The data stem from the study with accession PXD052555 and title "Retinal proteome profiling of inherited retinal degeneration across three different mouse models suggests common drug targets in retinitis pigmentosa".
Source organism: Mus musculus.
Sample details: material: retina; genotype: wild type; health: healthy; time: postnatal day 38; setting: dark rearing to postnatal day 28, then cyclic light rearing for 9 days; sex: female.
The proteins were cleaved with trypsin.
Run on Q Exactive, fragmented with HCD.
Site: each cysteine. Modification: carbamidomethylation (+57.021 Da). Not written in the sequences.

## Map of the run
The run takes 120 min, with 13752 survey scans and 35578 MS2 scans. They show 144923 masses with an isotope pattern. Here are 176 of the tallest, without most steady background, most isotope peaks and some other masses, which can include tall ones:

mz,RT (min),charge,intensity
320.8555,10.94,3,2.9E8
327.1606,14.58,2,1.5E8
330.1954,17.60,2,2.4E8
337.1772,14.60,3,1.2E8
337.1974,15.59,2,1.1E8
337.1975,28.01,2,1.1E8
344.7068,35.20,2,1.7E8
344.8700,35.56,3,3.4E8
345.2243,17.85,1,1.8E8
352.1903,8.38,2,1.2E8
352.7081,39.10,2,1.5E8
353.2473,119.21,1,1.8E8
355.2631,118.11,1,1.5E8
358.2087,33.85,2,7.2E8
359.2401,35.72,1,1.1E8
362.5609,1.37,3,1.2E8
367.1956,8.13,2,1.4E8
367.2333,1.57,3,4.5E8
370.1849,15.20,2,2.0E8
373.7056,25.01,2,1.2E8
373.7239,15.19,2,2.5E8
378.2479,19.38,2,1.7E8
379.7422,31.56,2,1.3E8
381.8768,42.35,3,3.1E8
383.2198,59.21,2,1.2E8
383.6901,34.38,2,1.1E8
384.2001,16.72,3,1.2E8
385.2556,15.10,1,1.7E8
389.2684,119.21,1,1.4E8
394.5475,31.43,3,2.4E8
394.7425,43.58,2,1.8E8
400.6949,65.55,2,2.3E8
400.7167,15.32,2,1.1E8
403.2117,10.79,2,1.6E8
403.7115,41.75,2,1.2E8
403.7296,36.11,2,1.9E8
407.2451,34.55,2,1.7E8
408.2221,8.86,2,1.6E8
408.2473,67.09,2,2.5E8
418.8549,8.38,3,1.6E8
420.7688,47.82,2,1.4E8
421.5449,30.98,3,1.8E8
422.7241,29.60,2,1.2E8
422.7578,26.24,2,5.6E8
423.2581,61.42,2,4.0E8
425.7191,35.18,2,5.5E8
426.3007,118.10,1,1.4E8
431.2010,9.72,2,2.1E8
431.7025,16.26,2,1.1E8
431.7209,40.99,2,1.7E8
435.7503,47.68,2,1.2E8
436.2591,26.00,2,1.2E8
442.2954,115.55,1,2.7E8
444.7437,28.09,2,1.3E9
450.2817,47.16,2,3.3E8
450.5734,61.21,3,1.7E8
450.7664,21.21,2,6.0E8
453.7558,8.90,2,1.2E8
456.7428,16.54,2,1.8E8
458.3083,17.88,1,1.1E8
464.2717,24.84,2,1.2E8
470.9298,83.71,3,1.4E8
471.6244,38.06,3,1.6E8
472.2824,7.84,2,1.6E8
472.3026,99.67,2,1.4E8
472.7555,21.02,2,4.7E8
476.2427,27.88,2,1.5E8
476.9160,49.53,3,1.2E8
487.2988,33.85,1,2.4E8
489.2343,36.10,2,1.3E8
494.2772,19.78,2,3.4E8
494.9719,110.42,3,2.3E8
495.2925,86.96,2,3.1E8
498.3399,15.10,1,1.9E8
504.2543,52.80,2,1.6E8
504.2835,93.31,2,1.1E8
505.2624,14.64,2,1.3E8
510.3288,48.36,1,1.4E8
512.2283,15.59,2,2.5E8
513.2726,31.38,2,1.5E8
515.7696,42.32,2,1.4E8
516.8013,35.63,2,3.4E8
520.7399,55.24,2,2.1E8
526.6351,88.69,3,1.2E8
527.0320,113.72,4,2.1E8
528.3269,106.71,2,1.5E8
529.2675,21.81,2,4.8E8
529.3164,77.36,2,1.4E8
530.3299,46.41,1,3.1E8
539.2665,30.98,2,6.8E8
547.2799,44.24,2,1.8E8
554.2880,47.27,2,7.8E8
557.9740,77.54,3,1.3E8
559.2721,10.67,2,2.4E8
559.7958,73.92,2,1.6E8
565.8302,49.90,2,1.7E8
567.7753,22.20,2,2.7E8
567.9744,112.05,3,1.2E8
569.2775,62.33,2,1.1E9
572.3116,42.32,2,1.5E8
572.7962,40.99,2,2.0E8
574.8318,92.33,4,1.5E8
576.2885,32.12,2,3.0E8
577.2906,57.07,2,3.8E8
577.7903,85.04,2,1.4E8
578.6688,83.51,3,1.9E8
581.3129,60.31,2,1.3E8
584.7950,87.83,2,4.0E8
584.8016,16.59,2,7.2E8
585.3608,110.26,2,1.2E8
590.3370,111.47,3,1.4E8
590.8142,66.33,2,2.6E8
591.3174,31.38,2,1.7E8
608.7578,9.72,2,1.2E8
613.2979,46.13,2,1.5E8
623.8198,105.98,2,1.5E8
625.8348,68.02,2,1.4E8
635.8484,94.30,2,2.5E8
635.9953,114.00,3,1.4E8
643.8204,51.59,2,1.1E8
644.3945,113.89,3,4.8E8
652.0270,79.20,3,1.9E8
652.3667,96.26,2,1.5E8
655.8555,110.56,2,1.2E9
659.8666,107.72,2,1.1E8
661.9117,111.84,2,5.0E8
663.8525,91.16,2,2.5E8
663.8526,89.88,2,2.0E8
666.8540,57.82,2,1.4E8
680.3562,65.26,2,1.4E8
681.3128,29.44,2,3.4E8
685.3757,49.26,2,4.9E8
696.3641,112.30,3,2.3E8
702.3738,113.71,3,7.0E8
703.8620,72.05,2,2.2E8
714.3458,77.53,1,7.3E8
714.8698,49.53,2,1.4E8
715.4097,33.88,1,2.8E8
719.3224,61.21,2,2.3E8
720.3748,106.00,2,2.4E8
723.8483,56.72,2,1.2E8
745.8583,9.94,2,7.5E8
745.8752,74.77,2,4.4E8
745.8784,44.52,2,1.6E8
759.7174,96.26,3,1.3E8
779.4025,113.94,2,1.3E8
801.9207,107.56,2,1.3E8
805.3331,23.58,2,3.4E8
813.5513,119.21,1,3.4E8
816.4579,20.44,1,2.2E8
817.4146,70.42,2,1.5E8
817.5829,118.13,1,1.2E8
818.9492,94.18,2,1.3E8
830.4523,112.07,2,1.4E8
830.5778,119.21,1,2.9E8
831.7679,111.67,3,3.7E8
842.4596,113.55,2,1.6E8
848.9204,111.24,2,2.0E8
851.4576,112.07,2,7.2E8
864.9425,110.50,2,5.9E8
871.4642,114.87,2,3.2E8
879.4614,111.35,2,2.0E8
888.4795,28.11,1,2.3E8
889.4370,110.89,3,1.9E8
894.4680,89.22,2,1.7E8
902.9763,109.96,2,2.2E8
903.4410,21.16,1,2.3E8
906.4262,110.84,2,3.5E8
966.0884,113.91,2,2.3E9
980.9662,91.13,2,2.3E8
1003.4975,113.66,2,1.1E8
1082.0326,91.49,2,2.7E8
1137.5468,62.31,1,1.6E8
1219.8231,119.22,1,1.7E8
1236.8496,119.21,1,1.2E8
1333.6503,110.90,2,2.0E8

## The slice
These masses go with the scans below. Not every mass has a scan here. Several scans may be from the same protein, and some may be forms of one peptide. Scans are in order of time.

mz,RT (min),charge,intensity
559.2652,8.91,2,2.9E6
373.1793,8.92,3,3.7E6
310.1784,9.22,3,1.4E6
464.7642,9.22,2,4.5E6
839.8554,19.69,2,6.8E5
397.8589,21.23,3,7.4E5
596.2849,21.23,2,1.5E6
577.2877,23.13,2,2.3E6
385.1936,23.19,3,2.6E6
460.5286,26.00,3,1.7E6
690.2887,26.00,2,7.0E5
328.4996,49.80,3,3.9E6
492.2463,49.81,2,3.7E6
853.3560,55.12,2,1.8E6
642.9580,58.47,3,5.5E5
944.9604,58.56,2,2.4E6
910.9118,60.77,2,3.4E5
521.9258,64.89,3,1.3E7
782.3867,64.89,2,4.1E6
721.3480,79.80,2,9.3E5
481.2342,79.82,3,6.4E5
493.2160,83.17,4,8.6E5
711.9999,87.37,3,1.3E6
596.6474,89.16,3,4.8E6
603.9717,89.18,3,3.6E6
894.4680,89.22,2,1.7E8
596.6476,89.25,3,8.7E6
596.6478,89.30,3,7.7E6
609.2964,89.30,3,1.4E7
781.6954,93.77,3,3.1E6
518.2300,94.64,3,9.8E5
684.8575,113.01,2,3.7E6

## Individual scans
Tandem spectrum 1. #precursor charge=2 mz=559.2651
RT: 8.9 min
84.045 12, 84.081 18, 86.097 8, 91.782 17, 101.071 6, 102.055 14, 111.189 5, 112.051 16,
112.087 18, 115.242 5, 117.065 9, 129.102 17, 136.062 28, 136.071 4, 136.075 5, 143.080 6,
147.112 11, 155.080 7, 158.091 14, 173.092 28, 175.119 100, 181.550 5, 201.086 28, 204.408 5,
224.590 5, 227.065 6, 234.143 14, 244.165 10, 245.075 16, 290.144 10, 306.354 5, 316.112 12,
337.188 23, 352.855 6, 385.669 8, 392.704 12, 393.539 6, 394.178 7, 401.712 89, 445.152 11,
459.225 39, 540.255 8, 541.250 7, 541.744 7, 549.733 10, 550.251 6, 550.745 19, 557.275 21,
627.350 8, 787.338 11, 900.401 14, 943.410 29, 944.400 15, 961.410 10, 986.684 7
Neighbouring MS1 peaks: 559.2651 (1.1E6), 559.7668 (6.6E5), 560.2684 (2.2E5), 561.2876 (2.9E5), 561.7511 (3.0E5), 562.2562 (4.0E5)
Possible peptides:
#1 AEDEVQRDR [0.95]
Source protein: Heat shock 70 kDa protein 1A (Hspa1a, Q61696) (or a close relative)
Fragment annotation:
  175.119 y1+
  290.144 y2+
  337.188 y5++
  401.712 y6++
  459.225 y7++
  201.086 b2+
  316.112 b3+
  445.152 b4+
  943.410 b8+
  158.091 y1-NH3+
  557.275 y4-NH3+
  392.704 y6-H2O++
  900.401 y7-NH3+
  173.092 a2+
  550.251 precursor-H2O++
  550.745 precursor-NH3++
  227.065 ED-H2O internal
  245.075 ED internal
  84.045 immonium E-H2O
  101.071 immonium Q
  102.055 immonium E
  112.087 immonium R-NH3

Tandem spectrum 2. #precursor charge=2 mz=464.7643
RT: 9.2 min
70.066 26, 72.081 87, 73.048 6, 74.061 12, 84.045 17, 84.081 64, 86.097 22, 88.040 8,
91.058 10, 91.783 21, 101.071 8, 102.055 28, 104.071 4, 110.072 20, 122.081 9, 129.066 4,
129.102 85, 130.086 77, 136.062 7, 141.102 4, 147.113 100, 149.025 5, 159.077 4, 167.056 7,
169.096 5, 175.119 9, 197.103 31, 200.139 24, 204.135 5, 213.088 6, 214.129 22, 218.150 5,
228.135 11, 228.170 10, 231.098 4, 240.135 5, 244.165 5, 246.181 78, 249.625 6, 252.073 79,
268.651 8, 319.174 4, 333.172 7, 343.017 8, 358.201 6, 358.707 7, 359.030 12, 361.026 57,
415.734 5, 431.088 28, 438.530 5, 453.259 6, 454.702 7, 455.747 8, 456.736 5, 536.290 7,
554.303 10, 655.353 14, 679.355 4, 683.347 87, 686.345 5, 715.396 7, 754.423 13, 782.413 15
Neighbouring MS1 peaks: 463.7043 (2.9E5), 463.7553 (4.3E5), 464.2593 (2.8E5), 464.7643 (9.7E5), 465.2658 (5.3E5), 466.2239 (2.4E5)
Possible peptides:
#1 GRPAATEVK [0.95]
Source protein: PC4 and SFRS1-interacting protein (Psip1, Q99JF8)
Fragment annotation:
  147.113 y1+
  246.181 y2+
  715.396 y7+
  358.201 y7++
  214.129 b2+
  453.259 b5+
  554.303 b6+
  683.347 b7+
  782.413 b8+
  129.102 y1-H2O+
  130.086 y1-NH3+
  228.170 y2-H2O+
  197.103 b2-NH3+
  536.290 b6-H2O+
  268.651 b6-H2O++
  333.172 b7-H2O++
  655.353 a7+
  754.423 a8+
  141.102 PA-CO internal
  169.096 PA internal
  213.088 TE-H2O internal
  231.098 TE internal
  240.135 PAA internal
  70.066 immonium P
  72.081 immonium V
  74.061 immonium T
  84.045 immonium E-H2O
  84.081 immonium K-NH3
  102.055 immonium E

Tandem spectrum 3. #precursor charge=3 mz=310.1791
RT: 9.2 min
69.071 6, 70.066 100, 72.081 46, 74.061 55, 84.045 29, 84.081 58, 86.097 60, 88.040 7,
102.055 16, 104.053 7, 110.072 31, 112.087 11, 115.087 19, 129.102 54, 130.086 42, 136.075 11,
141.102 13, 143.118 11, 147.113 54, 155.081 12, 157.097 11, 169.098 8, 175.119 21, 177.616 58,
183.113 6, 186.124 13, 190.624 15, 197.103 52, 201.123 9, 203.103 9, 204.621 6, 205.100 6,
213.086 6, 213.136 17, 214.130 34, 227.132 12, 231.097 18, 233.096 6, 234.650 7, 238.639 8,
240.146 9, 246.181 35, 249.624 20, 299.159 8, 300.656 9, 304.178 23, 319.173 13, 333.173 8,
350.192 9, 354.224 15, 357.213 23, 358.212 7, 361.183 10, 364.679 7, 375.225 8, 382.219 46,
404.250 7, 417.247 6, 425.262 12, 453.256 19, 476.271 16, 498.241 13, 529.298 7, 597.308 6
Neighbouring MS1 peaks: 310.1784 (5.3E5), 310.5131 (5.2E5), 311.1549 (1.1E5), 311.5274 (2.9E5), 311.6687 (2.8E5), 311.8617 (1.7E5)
Same neutral mass as scan 2, in a different charge state and at about the same time. The peaks in common include scan 2's b2+, b5+, y1+ and y2+.
Possible peptides:
#1 GRPAATEVK [0.99]
Source protein: PC4 and SFRS1-interacting protein (Psip1, Q99JF8)
Fragment annotation:
  147.113 y1+
  74.061 y1++
  246.181 y2+
  375.225 y3+
  476.271 y4+
  238.639 y4++
  214.130 b2+
  382.219 b4+
  453.256 b5+
  227.132 b5++
  129.102 y1-H2O+
  130.086 y1-NH3+
  357.213 y3-H2O+
  529.298 y5-H2O+
  197.103 b2-NH3+
  333.173 b7-H2O++
  354.224 a4+
  425.262 a5+
  304.178 precursor-H2O+++
  141.102 PA-CO internal
  169.098 PA internal
  203.103 TE-CO internal
  213.086 TE-H2O internal
  231.097 TE internal
  70.066 immonium P
  72.081 immonium V
  84.045 immonium E-H2O
  84.081 immonium K-NH3
  102.055 immonium E
  112.087 immonium R-NH3

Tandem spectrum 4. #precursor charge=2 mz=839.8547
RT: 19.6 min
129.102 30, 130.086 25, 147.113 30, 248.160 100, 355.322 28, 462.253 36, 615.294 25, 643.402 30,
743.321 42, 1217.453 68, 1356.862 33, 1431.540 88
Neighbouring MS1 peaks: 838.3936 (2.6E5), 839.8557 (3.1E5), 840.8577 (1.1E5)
Possible peptides:
#1 CCKESTSSESFQTK [0.60]
Source protein: Zinc finger protein 952 (Zfp952, B0V2W4), if the peptide is right
Fragment annotation:
  147.113 y1+
  248.160 y2+
  1431.540 b12+
  129.102 y1-H2O+
  130.086 y1-NH3+

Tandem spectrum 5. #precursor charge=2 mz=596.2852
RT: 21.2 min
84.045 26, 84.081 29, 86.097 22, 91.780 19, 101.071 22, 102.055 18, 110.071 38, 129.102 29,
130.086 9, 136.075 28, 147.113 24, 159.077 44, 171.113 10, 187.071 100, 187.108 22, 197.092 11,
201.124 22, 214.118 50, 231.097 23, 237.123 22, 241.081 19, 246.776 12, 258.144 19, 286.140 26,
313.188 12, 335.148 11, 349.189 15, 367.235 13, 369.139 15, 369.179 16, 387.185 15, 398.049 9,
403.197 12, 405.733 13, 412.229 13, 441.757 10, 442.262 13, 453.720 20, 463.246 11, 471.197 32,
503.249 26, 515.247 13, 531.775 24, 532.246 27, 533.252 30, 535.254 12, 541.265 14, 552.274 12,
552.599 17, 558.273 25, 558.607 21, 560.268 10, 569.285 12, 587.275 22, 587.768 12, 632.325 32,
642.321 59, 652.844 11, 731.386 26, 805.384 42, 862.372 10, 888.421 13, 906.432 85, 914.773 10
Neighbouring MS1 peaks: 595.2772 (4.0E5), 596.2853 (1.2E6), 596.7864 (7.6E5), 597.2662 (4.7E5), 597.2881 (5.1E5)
Possible peptides:
#1 VASEQEQAAMK [0.90]
Source protein: Ninein (Nin, Q61043)
Fragment annotation:
  147.113 y1+
  349.189 y3+
  805.384 y7+
  403.197 y7++
  171.113 b2+
  258.144 b3+
  387.185 b4+
  515.247 b5+
  129.102 y1-H2O+
  130.086 y1-NH3+
  369.179 b4-H2O+
  587.275 precursor-H2O++
  587.768 precursor-NH3++
  84.045 immonium E-H2O
  84.081 immonium K-NH3
  101.071 immonium Q
  102.055 immonium E

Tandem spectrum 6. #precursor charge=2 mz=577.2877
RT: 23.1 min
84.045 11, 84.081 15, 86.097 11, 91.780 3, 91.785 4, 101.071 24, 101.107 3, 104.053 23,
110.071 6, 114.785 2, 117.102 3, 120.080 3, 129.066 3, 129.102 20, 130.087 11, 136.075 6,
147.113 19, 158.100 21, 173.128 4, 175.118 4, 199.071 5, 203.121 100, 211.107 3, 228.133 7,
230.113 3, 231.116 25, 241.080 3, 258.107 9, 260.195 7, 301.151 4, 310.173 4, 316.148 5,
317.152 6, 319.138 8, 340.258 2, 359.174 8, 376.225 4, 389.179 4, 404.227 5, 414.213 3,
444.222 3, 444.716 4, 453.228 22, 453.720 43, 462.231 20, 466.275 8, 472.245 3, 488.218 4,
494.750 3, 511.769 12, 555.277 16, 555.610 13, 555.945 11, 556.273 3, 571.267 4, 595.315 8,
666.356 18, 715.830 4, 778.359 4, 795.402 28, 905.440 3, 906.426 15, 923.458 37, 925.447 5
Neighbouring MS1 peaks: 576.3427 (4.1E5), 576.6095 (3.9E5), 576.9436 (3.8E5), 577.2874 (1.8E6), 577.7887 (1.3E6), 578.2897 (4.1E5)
Possible peptides:
#1 MVQEAERYK [0.99]
Source protein: Heat shock 70 kDa protein 1A (Hspa1a, Q61696) (or a close relative)
Fragment annotation:
  147.113 y1+
  310.173 y2+
  466.275 y3+
  595.315 y4+
  666.356 y5+
  795.402 y6+
  923.458 y7+
  462.231 y7++
  511.769 y8++
  231.116 b2+
  359.174 b3+
  488.218 b4+
  129.102 y1-H2O+
  130.087 y1-NH3+
  778.359 y6-NH3+
  905.440 y7-H2O+
  906.426 y7-NH3+
  453.228 y7-H2O++
  453.720 y7-NH3++
  203.121 a2+
  228.133 VQ internal
  230.113 QE-CO internal
  258.107 QE internal
  84.045 immonium E-H2O
  84.081 immonium K-NH3
  101.071 immonium Q
  101.107 immonium K
  104.053 immonium M
  136.075 immonium Y

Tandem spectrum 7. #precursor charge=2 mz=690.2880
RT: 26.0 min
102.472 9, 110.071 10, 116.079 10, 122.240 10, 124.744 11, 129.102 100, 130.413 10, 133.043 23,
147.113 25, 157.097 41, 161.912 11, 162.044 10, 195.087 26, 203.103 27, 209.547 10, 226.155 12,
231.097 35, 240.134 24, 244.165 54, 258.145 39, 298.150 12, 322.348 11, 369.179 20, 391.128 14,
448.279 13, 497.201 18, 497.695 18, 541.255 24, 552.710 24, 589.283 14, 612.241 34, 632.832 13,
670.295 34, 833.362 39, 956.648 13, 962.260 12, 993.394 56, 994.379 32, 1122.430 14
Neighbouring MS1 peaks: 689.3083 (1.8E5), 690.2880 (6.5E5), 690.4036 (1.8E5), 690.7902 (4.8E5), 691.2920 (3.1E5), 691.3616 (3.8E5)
Possible peptides:
#1 GVTECYECHPK [0.99]
Source protein: SUMO-activating enzyme subunit 2 (Uba2, Q9Z1F9)
Fragment annotation:
  147.113 y1+
  244.165 y2+
  541.255 y4+
  670.295 y5+
  833.362 y6+
  993.394 y7+
  497.201 y7++
  1122.430 y8+
  612.241 y9++
  157.097 b2+
  258.145 b3+
  226.155 y2-H2O+
  552.710 y8-H2O++
  240.134 b3-H2O+
  369.179 b4-H2O+
  129.102 a2+
  203.103 TE-CO internal
  231.097 TE internal
  391.128 TEC internal
  110.071 immonium H
  133.043 immonium C(cam)

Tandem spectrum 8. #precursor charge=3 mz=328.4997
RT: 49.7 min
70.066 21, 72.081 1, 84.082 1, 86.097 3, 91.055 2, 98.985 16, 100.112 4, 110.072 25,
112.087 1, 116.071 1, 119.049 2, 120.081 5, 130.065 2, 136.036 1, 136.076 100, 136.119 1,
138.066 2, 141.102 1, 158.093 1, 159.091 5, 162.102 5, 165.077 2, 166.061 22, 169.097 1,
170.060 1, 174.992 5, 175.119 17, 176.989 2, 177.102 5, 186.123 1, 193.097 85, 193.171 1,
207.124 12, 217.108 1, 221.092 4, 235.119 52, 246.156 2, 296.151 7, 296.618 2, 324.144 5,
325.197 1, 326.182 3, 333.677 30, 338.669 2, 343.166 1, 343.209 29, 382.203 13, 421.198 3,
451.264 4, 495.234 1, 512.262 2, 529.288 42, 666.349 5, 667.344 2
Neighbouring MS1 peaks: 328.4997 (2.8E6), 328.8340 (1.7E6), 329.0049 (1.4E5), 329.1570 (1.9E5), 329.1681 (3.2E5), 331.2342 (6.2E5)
Possible peptides:
#1 GYPHWPAR [0.99]
Source protein: PC4 and SFRS1-interacting protein (Psip1, Q99JF8) (or a close relative)
Fragment annotation:
  175.119 y1+
  246.156 y2+
  343.209 y3+
  529.288 y4+
  666.349 y5+
  333.677 y5++
  382.203 y6++
  221.092 b2+
  158.093 y1-NH3+
  325.197 y3-H2O+
  326.182 y3-NH3+
  512.262 y4-NH3+
  193.097 a2+
  141.102 PA-CO internal
  169.097 PA internal
  207.124 PH-CO internal
  235.119 PH internal
  296.151 HW-CO internal
  324.144 HW internal
  421.198 PHW internal
  70.066 immonium P
  110.072 immonium H
  112.087 immonium R-NH3
  136.076 immonium Y
  159.091 immonium W

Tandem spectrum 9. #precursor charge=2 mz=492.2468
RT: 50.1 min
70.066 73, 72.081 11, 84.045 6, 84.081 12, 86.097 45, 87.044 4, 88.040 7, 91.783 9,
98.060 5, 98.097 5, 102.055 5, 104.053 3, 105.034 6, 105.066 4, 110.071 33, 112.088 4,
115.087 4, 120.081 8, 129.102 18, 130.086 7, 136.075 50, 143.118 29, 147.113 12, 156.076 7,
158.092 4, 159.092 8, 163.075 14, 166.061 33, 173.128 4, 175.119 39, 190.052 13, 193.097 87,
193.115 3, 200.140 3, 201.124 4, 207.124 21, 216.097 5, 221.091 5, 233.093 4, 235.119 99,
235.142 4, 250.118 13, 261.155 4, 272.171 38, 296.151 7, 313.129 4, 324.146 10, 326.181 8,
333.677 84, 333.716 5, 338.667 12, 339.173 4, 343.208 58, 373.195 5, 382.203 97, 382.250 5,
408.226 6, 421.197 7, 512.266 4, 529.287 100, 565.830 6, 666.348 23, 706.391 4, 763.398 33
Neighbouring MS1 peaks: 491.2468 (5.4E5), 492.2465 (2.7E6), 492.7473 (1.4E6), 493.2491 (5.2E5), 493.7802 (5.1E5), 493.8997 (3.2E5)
The same neutral mass as scan 8, in a different charge state and at about the same time. Recurring here: that scan's b2+, y1+, y3+, y4+, y5+, y5++ and y6++.
Possible peptides:
#1 GYPHWPAR [0.99]
Source protein: PC4 and SFRS1-interacting protein (Psip1, Q99JF8) (or a close relative)
Fragment annotation:
  175.119 y1+
  343.208 y3+
  529.287 y4+
  666.348 y5+
  333.677 y5++
  763.398 y6+
  382.203 y6++
  221.091 b2+
  158.092 y1-NH3+
  326.181 y3-NH3+
  512.266 y4-NH3+
  193.097 a2+
  207.124 PH-CO internal
  235.119 PH internal
  296.151 HW-CO internal
  324.146 HW internal
  421.197 PHW internal
  70.066 immonium P
  110.071 immonium H
  112.088 immonium R-NH3
  136.075 immonium Y
  159.092 immonium W

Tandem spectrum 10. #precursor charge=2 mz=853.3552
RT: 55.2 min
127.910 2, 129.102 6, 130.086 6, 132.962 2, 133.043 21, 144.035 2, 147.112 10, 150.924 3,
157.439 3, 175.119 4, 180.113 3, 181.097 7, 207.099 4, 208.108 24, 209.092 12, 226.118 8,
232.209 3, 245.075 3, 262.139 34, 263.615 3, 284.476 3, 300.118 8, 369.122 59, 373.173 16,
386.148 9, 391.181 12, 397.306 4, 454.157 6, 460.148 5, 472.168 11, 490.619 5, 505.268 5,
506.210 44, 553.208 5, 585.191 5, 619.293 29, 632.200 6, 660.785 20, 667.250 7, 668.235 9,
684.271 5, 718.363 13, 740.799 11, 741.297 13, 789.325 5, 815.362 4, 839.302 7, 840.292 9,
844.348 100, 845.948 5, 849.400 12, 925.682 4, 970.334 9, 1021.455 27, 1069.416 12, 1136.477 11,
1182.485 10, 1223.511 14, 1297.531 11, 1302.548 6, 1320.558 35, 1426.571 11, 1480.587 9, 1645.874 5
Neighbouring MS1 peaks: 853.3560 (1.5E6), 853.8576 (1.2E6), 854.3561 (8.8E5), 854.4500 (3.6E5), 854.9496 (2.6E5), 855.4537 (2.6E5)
Possible peptides:
#1 QPCPSDGDMVIDEDK [0.99]
Source protein: PC4 and SFRS1-interacting protein (Psip1, Q99JF8)
Fragment annotation:
  147.112 y1+
  262.139 y2+
  391.181 y3+
  506.210 y4+
  619.293 y5+
  718.363 y6+
  849.400 y7+
  1021.455 y9+
  1136.477 y10+
  1223.511 y11+
  1320.558 y12+
  660.785 y12++
  1480.587 y13+
  740.799 y13++
  789.325 y14++
  226.118 b2+
  386.148 b3+
  129.102 y1-H2O+
  130.086 y1-NH3+
  373.173 y3-H2O+
  1302.548 y12-H2O+
  208.108 b2-H2O+
  209.092 b2-NH3+
  369.122 b3-NH3+
  553.208 b5-NH3+
  667.250 b6-H2O+
  668.235 b6-NH3+
  839.302 b8-H2O+
  840.292 b8-NH3+
  970.334 b9-H2O+
  1069.416 b10-H2O+
  1182.485 b11-H2O+
  1297.531 b12-H2O+
  1426.571 b13-H2O+
  844.348 precursor-H2O++
  245.075 DE internal
  300.118 PSD internal
  460.148 CPSD internal
  472.168 PSDGD internal
  133.043 immonium C(cam)
  741.297 y13++ 13C

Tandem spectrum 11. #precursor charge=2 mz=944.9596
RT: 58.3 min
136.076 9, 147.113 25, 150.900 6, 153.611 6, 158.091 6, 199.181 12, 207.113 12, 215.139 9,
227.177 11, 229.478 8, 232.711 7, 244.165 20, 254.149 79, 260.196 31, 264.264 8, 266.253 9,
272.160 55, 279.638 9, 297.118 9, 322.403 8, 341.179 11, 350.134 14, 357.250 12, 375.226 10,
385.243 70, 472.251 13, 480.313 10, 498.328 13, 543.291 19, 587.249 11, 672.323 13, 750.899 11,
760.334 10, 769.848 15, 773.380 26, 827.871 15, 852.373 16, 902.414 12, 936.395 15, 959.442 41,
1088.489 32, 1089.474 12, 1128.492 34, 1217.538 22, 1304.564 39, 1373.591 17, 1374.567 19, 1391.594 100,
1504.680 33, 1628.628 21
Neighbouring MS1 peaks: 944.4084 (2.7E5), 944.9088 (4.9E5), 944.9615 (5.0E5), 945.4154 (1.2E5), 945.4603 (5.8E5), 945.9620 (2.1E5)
Possible peptides:
#1 GTILISSEEGETEANNPK [0.99]
Source protein: SUMO-activating enzyme subunit 2 (Uba2, Q9Z1F9)
Fragment annotation:
  147.113 y1+
  244.165 y2+
  472.251 y4+
  543.291 y5+
  672.323 y6+
  773.380 y7+
  902.414 y8+
  959.442 y9+
  1088.489 y10+
  1217.538 y11+
  1304.564 y12+
  1391.594 y13+
  1504.680 y14+
  272.160 b3+
  385.243 b4+
  498.328 b5+
  341.179 y3-NH3+
  1373.591 y13-H2O+
  1374.567 y13-NH3+
  254.149 b3-H2O+
  480.313 b5-H2O+
  357.250 a4+
  199.181 IL-CO internal
  215.139 TI internal
  227.177 IL internal

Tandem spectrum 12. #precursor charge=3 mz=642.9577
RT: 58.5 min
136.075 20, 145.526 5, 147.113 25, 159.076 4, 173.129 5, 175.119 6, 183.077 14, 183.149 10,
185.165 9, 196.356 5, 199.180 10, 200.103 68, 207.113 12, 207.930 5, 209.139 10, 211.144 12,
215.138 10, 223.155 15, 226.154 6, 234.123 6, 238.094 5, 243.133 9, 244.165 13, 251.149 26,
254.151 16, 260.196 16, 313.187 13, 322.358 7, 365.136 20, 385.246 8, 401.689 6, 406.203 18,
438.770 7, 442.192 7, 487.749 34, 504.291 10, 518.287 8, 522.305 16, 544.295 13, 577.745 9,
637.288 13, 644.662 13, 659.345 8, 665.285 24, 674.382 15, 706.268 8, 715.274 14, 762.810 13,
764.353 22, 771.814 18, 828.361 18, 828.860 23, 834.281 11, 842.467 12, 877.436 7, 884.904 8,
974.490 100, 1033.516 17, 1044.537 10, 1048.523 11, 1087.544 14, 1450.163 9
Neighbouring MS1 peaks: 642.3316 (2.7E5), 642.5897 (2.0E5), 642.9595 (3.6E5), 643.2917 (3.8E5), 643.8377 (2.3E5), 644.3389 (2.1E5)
Possible peptides:
#1 GTILISSEEGETEANNPK and a calcium ion in place of two protons (+37.947 Da), position not fixed by the fragments [0.40]
Source protein: SUMO-activating enzyme subunit 2 (Uba2, Q9Z1F9), if the peptide is right
Fragment annotation:
  147.113 y1+
  244.165 y2+
  715.274 y13++
  771.814 y14++
  828.361 y15++
  884.904 y16++
  159.076 b2+
  385.246 b4+
  226.154 y2-H2O+
  706.268 y13-H2O++
  762.810 y14-H2O++
  254.151 b3-H2O+
  637.288 precursor-NH3+++
  828.860 y15++ 13C

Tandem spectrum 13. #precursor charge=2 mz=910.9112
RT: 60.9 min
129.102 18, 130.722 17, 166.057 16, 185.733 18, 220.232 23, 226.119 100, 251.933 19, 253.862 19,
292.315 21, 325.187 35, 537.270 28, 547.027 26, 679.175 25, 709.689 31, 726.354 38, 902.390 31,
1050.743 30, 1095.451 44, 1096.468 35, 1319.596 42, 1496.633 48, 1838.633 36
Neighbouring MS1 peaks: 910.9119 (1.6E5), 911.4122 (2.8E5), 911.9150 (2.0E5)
Possible peptides:
#1 PQVCQLCQEDDSLTK [0.60]
Source protein: Isoform 2 of Protein RUFY3 (Rufy3, Q9D394-2) (or a close relative), if the peptide is right
Fragment annotation:
  1095.451 y9+
  1496.633 y12+
  226.119 b2+
  325.187 b3+
  726.354 b6+
  129.102 y1-H2O+
  1319.596 y11-NH3+
  902.390 precursor-NH3++

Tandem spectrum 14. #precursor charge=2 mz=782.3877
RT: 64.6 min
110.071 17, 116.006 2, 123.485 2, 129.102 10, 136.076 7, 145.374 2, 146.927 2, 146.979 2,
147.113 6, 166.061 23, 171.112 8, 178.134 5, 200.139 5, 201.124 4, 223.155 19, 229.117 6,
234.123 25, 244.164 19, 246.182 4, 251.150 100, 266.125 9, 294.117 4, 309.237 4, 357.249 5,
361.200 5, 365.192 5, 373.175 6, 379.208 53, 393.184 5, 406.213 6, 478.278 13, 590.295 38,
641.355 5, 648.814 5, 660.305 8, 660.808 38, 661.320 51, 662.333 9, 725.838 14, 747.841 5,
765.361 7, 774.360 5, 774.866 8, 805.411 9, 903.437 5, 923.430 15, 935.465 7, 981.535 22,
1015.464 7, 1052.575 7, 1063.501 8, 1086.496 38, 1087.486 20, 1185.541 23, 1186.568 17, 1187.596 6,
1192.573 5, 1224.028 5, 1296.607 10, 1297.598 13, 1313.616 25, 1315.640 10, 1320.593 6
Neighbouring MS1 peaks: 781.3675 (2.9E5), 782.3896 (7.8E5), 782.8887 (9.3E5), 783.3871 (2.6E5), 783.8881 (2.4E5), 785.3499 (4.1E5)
Possible peptides:
#1 LHQVYFDAPSCVK [0.99]
Source protein: Synaptophysin (Syp, Q62277)
Fragment annotation:
  147.113 y1+
  246.182 y2+
  406.213 y3+
  590.295 y5+
  923.430 y8+
  1086.496 y9+
  1185.541 y10+
  1313.616 y11+
  725.838 y12++
  251.150 b2+
  379.208 b3+
  478.278 b4+
  903.437 b7+
  129.102 y1-H2O+
  1296.607 y11-NH3+
  361.200 b3-H2O+
  223.155 a2+
  266.125 HQ internal
  365.192 HQV internal
  110.071 immonium H
  136.076 immonium Y

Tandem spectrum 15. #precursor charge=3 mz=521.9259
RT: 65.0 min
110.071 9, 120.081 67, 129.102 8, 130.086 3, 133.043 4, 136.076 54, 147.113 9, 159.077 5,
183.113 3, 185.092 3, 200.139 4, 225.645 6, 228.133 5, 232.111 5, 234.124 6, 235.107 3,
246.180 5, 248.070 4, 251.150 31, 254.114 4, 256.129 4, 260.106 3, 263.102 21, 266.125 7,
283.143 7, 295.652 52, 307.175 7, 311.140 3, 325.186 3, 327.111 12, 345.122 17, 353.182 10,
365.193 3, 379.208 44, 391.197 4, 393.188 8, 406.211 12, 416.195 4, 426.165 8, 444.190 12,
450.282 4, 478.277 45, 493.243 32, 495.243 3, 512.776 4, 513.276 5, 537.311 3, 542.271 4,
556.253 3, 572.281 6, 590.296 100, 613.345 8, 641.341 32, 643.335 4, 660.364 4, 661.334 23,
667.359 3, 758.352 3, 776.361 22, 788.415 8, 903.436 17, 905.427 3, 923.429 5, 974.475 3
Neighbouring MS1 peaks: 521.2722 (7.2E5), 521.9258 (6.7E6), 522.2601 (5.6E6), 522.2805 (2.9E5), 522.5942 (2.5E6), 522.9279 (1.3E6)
The same neutral mass as scan 14, in a different charge state and at about the same time. Shared peaks include scan 14's b3+, b4+, b7+, y1+, y2+, y3+, y5+ and y8+.
Possible peptides:
#1 LHQVYFDAPSCVK [0.99]
Source protein: Synaptophysin (Syp, Q62277)
Fragment annotation:
  147.113 y1+
  246.180 y2+
  406.211 y3+
  493.243 y4+
  590.296 y5+
  295.652 y5++
  661.334 y6+
  776.361 y7+
  923.429 y8+
  251.150 b2+
  379.208 b3+
  478.277 b4+
  641.341 b5+
  788.415 b6+
  903.436 b7+
  974.475 b8+
  129.102 y1-H2O+
  130.086 y1-NH3+
  572.281 y5-H2O+
  758.352 y7-H2O+
  450.282 a4+
  613.345 a5+
  185.092 PS internal
  200.139 QV-CO internal
  228.133 QV internal
  232.111 CV-CO internal
  235.107 FD-CO internal
  248.070 SC internal
  256.129 APS internal
  260.106 CV internal
  263.102 FD internal
  266.125 HQ internal
  283.143 YF-CO internal
  311.140 YF internal
  327.111 PSC-H2O internal
  345.122 PSC internal
  365.193 HQV internal
  391.197 QVY internal
  426.165 YFD internal
  444.190 PSCV internal
  110.071 immonium H
  120.081 immonium F
  133.043 immonium C(cam)
  136.076 immonium Y

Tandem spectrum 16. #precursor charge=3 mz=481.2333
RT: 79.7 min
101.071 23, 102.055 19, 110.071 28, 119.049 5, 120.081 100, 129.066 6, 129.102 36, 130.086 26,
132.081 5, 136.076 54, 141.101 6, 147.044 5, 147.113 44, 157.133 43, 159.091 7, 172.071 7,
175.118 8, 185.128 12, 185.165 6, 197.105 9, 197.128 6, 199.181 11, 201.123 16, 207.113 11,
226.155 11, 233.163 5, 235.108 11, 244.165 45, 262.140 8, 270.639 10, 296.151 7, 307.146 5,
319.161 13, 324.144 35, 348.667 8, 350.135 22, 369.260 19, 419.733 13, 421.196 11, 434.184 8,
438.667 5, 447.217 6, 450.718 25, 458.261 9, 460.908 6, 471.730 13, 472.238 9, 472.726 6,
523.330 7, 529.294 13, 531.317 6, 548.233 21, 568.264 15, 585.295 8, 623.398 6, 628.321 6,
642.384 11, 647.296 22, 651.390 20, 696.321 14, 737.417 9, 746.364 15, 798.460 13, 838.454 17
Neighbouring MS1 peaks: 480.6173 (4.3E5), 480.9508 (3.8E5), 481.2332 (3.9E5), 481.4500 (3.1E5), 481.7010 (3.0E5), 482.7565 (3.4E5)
Possible peptides:
#1 HWPFQVVNDGDK [0.99]
Source protein: Heat shock 70 kDa protein 1A (Hspa1a, Q61696) (or a close relative)
Fragment annotation:
  147.113 y1+
  262.140 y2+
  319.161 y3+
  434.184 y4+
  548.233 y5+
  647.296 y6+
  746.364 y7+
  324.144 b2+
  421.196 b3+
  568.264 b4+
  696.321 b5+
  348.667 b5++
  129.102 y1-H2O+
  130.086 y1-NH3+
  296.151 a2+
  101.071 immonium Q
  110.071 immonium H
  120.081 immonium F
  159.091 immonium W

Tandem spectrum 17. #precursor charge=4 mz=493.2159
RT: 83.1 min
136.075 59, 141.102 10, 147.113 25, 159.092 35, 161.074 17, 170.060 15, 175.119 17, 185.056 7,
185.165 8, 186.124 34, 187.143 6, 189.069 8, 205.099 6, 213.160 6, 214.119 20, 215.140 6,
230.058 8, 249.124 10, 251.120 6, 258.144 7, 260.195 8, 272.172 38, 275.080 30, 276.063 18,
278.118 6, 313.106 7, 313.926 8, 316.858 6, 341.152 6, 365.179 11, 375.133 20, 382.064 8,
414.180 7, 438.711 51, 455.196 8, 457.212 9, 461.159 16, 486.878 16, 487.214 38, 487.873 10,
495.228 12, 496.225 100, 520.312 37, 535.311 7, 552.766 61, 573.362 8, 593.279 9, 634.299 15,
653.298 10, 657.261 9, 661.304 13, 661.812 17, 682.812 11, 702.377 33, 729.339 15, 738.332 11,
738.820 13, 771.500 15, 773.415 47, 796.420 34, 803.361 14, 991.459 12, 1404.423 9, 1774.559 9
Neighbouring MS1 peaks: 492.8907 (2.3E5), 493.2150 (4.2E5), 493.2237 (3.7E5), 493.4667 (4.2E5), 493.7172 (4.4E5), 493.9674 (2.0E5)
Possible peptides:
#1 NCWQNYLDFHRCEK [0.99]
Source protein: Cytochrome c oxidase subunit 6B1 (Cox6b1, P56391)
Fragment annotation:
  147.113 y1+
  365.179 y5++
  438.711 y6++
  496.225 y7++
  552.766 y8++
  634.299 y9++
  275.080 b2+
  461.159 b3+
  258.144 y2-H2O+
  682.812 y10-NH3++
  136.075 immonium Y
  159.092 immonium W

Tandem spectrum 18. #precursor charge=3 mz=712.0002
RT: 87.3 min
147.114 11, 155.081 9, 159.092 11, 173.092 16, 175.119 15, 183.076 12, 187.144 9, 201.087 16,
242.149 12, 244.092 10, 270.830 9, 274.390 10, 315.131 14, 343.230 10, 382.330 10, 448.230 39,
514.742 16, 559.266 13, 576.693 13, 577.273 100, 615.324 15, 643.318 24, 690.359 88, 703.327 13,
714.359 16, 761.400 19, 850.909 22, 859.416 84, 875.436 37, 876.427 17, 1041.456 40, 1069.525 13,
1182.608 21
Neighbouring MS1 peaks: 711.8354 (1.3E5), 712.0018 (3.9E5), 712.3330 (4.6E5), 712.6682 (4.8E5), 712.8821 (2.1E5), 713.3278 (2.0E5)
Possible peptides:
#1 EATDPRPYEAENAIESWR [0.90]
Source protein: F-actin-capping protein subunit alpha-2 (Capza2, P47754)
Fragment annotation:
  175.119 y1+
  448.230 y3+
  577.273 y4+
  690.359 y5+
  761.400 y6+
  875.436 y7+
  859.416 y14++
  201.087 b2+
  559.266 y4-H2O+
  850.909 y14-NH3++
  183.076 b2-H2O+
  1041.456 b9-H2O+
  173.092 a2+
  244.092 EN internal
  315.131 AEN internal
  643.318 PRPYE internal
  714.359 PRPYEA internal
  159.092 immonium W

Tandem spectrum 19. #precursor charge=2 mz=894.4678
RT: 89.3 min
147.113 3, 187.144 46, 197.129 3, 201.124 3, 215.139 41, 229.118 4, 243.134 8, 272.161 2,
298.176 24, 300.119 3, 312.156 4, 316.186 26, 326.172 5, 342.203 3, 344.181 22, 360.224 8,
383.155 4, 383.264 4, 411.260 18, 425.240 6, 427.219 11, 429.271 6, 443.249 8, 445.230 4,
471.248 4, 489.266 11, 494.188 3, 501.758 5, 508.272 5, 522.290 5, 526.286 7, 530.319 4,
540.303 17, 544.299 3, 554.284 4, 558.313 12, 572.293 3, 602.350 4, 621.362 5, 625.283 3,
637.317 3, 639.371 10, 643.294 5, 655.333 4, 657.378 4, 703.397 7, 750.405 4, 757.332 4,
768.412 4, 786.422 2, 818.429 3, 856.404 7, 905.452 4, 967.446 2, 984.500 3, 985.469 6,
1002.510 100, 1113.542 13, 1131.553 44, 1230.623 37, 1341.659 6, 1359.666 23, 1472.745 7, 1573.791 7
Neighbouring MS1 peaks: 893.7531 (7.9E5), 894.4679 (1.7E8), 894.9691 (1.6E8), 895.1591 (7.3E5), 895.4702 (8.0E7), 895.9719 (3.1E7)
Possible peptides:
#1 TITLEVEPSDTIENVK [0.99]
Source protein: Ubiquitin-ribosomal protein eS31 fusion protein (Rps27a, P62983) (or a close relative)
Fragment annotation:
  147.113 y1+
  360.224 y3+
  489.266 y4+
  602.350 y5+
  703.397 y6+
  818.429 y7+
  905.452 y8+
  1002.510 y9+
  501.758 y9++
  1131.553 y10+
  1230.623 y11+
  1359.666 y12+
  1472.745 y13+
  1573.791 y14+
  215.139 b2+
  316.186 b3+
  429.271 b4+
  558.313 b5+
  657.378 b6+
  786.422 b7+
  984.500 y9-H2O+
  1113.542 y10-H2O+
  1341.659 y12-H2O+
  197.129 b2-H2O+
  298.176 b3-H2O+
  411.260 b4-H2O+
  540.303 b5-H2O+
  639.371 b6-H2O+
  768.412 b7-H2O+
  187.144 a2+
  530.319 a5+
  201.124 EV-CO internal
  229.118 EV internal
  243.134 LE internal
  300.119 PSD internal
  326.172 VEP internal
  342.203 LEV internal
  344.181 TLE internal
  443.249 TLEV internal
  471.248 LEVE internal
  643.294 PSDTIE internal

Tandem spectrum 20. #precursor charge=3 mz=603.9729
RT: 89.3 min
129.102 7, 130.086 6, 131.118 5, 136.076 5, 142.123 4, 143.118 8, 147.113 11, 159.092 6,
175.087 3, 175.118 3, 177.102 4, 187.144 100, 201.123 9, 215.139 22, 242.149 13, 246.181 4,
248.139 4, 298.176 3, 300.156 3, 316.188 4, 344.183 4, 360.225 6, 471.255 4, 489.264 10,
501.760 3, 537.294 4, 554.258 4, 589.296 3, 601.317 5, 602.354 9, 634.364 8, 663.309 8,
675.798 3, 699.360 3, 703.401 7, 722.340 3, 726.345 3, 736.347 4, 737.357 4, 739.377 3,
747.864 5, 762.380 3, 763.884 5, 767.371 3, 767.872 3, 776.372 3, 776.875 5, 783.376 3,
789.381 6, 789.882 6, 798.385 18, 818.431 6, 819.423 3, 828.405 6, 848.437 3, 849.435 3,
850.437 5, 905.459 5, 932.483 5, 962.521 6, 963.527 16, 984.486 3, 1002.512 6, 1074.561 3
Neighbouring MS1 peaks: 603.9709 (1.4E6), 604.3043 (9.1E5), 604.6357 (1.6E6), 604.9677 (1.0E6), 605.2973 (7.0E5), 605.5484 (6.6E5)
Relative to scan 19, the neutral mass is about 21.98 Da heavier. Recurring here: that scan's y1+, y3+, y4+, y5+, y6+, y7+, y9+ and y9++.
Possible peptides:
#1 TITLEVEPSDTIENVK + a sodium ion in place of a proton (+21.982 Da) (site open) [0.90]
Source protein: Ubiquitin-ribosomal protein eS31 fusion protein (Rps27a, P62983) (or a close relative)
Fragment annotation:
  147.113 y1+
  246.181 y2+
  360.225 y3+
  489.264 y4+
  602.354 y5+
  703.401 y6+
  818.431 y7+
  1002.512 y9+
  501.760 y9++
  747.864 y13++
  798.385 y14++
  215.139 b2+
  316.188 b3+
  905.459 b8+
  129.102 y1-H2O+
  130.086 y1-NH3+
  471.255 y4-H2O+
  984.486 y9-H2O+
  789.381 y14-H2O++
  789.882 y14-NH3++
  298.176 b3-H2O+
  187.144 a2+
  344.183 TIE internal

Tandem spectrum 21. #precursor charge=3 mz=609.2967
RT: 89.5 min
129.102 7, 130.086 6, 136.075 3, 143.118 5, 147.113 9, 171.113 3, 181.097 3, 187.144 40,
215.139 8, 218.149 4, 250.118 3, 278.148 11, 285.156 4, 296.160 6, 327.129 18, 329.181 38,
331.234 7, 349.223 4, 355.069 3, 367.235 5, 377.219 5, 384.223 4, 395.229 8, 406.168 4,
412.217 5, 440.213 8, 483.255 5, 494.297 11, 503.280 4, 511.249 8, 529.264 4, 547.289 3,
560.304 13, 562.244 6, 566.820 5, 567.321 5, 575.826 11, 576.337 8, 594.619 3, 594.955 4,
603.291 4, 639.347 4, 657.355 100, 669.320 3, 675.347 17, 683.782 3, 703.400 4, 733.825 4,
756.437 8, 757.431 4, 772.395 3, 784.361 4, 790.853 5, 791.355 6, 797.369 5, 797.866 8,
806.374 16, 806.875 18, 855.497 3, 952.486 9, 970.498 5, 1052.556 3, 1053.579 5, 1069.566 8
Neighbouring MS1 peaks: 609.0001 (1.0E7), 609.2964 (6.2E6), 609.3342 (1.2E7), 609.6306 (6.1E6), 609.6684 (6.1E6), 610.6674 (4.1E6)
Possible peptides: no reliable match

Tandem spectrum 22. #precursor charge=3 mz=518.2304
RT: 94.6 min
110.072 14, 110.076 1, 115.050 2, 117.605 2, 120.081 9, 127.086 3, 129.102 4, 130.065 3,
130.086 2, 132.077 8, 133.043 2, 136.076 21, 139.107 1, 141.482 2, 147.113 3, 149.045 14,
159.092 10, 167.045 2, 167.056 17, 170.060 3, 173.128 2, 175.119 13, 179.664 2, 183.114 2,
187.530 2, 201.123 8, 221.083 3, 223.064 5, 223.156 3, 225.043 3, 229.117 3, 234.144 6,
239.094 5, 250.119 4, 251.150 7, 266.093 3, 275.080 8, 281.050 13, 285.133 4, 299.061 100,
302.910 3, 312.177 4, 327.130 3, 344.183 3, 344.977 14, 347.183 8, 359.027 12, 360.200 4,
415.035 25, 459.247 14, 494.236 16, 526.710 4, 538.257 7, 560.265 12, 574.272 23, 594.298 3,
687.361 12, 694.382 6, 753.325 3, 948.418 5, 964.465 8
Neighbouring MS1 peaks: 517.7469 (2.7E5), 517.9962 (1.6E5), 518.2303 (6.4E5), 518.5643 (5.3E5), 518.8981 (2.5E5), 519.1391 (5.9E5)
Possible peptides:
#1 NCWQNYLDFHR [0.99]
Source protein: Cytochrome c oxidase subunit 6B1 (Cox6b1, P56391)
Fragment annotation:
  175.119 y1+
  312.177 y2+
  459.247 y3+
  574.272 y4+
  687.361 y5+
  344.183 y5++
  964.465 y7+
  275.080 b2+
  538.257 y8-NH3++
  110.072 immonium H
  120.081 immonium F
  133.043 immonium C(cam)
  136.076 immonium Y
  159.092 immonium W

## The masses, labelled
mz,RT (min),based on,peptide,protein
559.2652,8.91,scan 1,AEDEVQRDR,Hspa1a (or a close relative)
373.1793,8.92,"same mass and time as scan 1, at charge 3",AEDEVQRDR,Hspa1a (or a close relative)
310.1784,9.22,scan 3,GRPAATEVK,Psip1
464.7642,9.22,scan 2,GRPAATEVK,Psip1
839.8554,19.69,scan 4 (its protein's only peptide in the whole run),CCKESTSSESFQTK (uncertain),"Zfp952, if the peptide is right (rests on one peptide)"
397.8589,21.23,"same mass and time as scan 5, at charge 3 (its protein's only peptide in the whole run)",VASEQEQAAMK,Nin (rests on one peptide)
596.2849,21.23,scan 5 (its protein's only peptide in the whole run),VASEQEQAAMK,Nin (rests on one peptide)
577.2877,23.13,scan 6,MVQEAERYK,Hspa1a (or a close relative)
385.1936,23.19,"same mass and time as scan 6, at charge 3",MVQEAERYK,Hspa1a (or a close relative)
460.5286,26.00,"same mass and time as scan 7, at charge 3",GVTECYECHPK,Uba2
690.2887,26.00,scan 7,GVTECYECHPK,Uba2
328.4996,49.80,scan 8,GYPHWPAR,Psip1 (or a close relative)
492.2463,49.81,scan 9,GYPHWPAR,Psip1 (or a close relative)
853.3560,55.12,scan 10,QPCPSDGDMVIDEDK,Psip1
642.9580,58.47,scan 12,"GTILISSEEGETEANNPK, carrying a calcium ion in place of two protons (+37.947 Da) at an undetermined site (only a guess)","Uba2, if the peptide is right"
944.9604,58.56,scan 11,GTILISSEEGETEANNPK,Uba2
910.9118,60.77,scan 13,PQVCQLCQEDDSLTK (uncertain),"Rufy3 (or a close relative), if the peptide is right"
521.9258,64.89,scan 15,LHQVYFDAPSCVK,Syp
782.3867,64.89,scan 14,LHQVYFDAPSCVK,Syp
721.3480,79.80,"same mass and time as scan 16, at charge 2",HWPFQVVNDGDK,Hspa1a (or a close relative)
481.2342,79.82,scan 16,HWPFQVVNDGDK,Hspa1a (or a close relative)
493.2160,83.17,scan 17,NCWQNYLDFHRCEK,Cox6b1
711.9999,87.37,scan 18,EATDPRPYEAENAIESWR,Capza2
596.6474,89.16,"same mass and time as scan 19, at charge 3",TITLEVEPSDTIENVK,Rps27a (or a close relative)
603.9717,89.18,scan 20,"TITLEVEPSDTIENVK, carrying a sodium ion in place of a proton (+21.982 Da) at an undetermined site",Rps27a (or a close relative)
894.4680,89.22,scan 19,TITLEVEPSDTIENVK,Rps27a (or a close relative)
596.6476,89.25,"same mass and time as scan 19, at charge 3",TITLEVEPSDTIENVK,Rps27a (or a close relative)
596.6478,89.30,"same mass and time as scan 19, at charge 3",TITLEVEPSDTIENVK,Rps27a (or a close relative)
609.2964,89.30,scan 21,unassigned,-
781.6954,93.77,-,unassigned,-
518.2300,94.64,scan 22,NCWQNYLDFHR,Cox6b1
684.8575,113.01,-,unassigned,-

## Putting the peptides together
- Scans 1, 6 and 16: 3 peptides of Heat shock 70 kDa protein 1A (Hspa1a, Q61696). These scans cover residues 89-100 and 518-535 of its 641 residues. Each could also come from a close relative.
- Scans 2, 3, 8, 9 and 10: 3 peptides of PC4 and SFRS1-interacting protein (Psip1, Q99JF8). These scans cover residues 17-24, 180-188 and 201-215 of its 528 residues. 1 of the peptides could also come from a close relative.
- Scans 7 and 11: 2 peptides of SUMO-activating enzyme subunit 2 (Uba2, Q9Z1F9). These scans cover residues 154-164 and 485-502 of its 638 residues. Scan 12 may belong here too.
- Scans 17 and 22: 2 peptides of Cytochrome c oxidase subunit 6B1 (Cox6b1, P56391). These scans cover residues 29-42 of its 86 residues.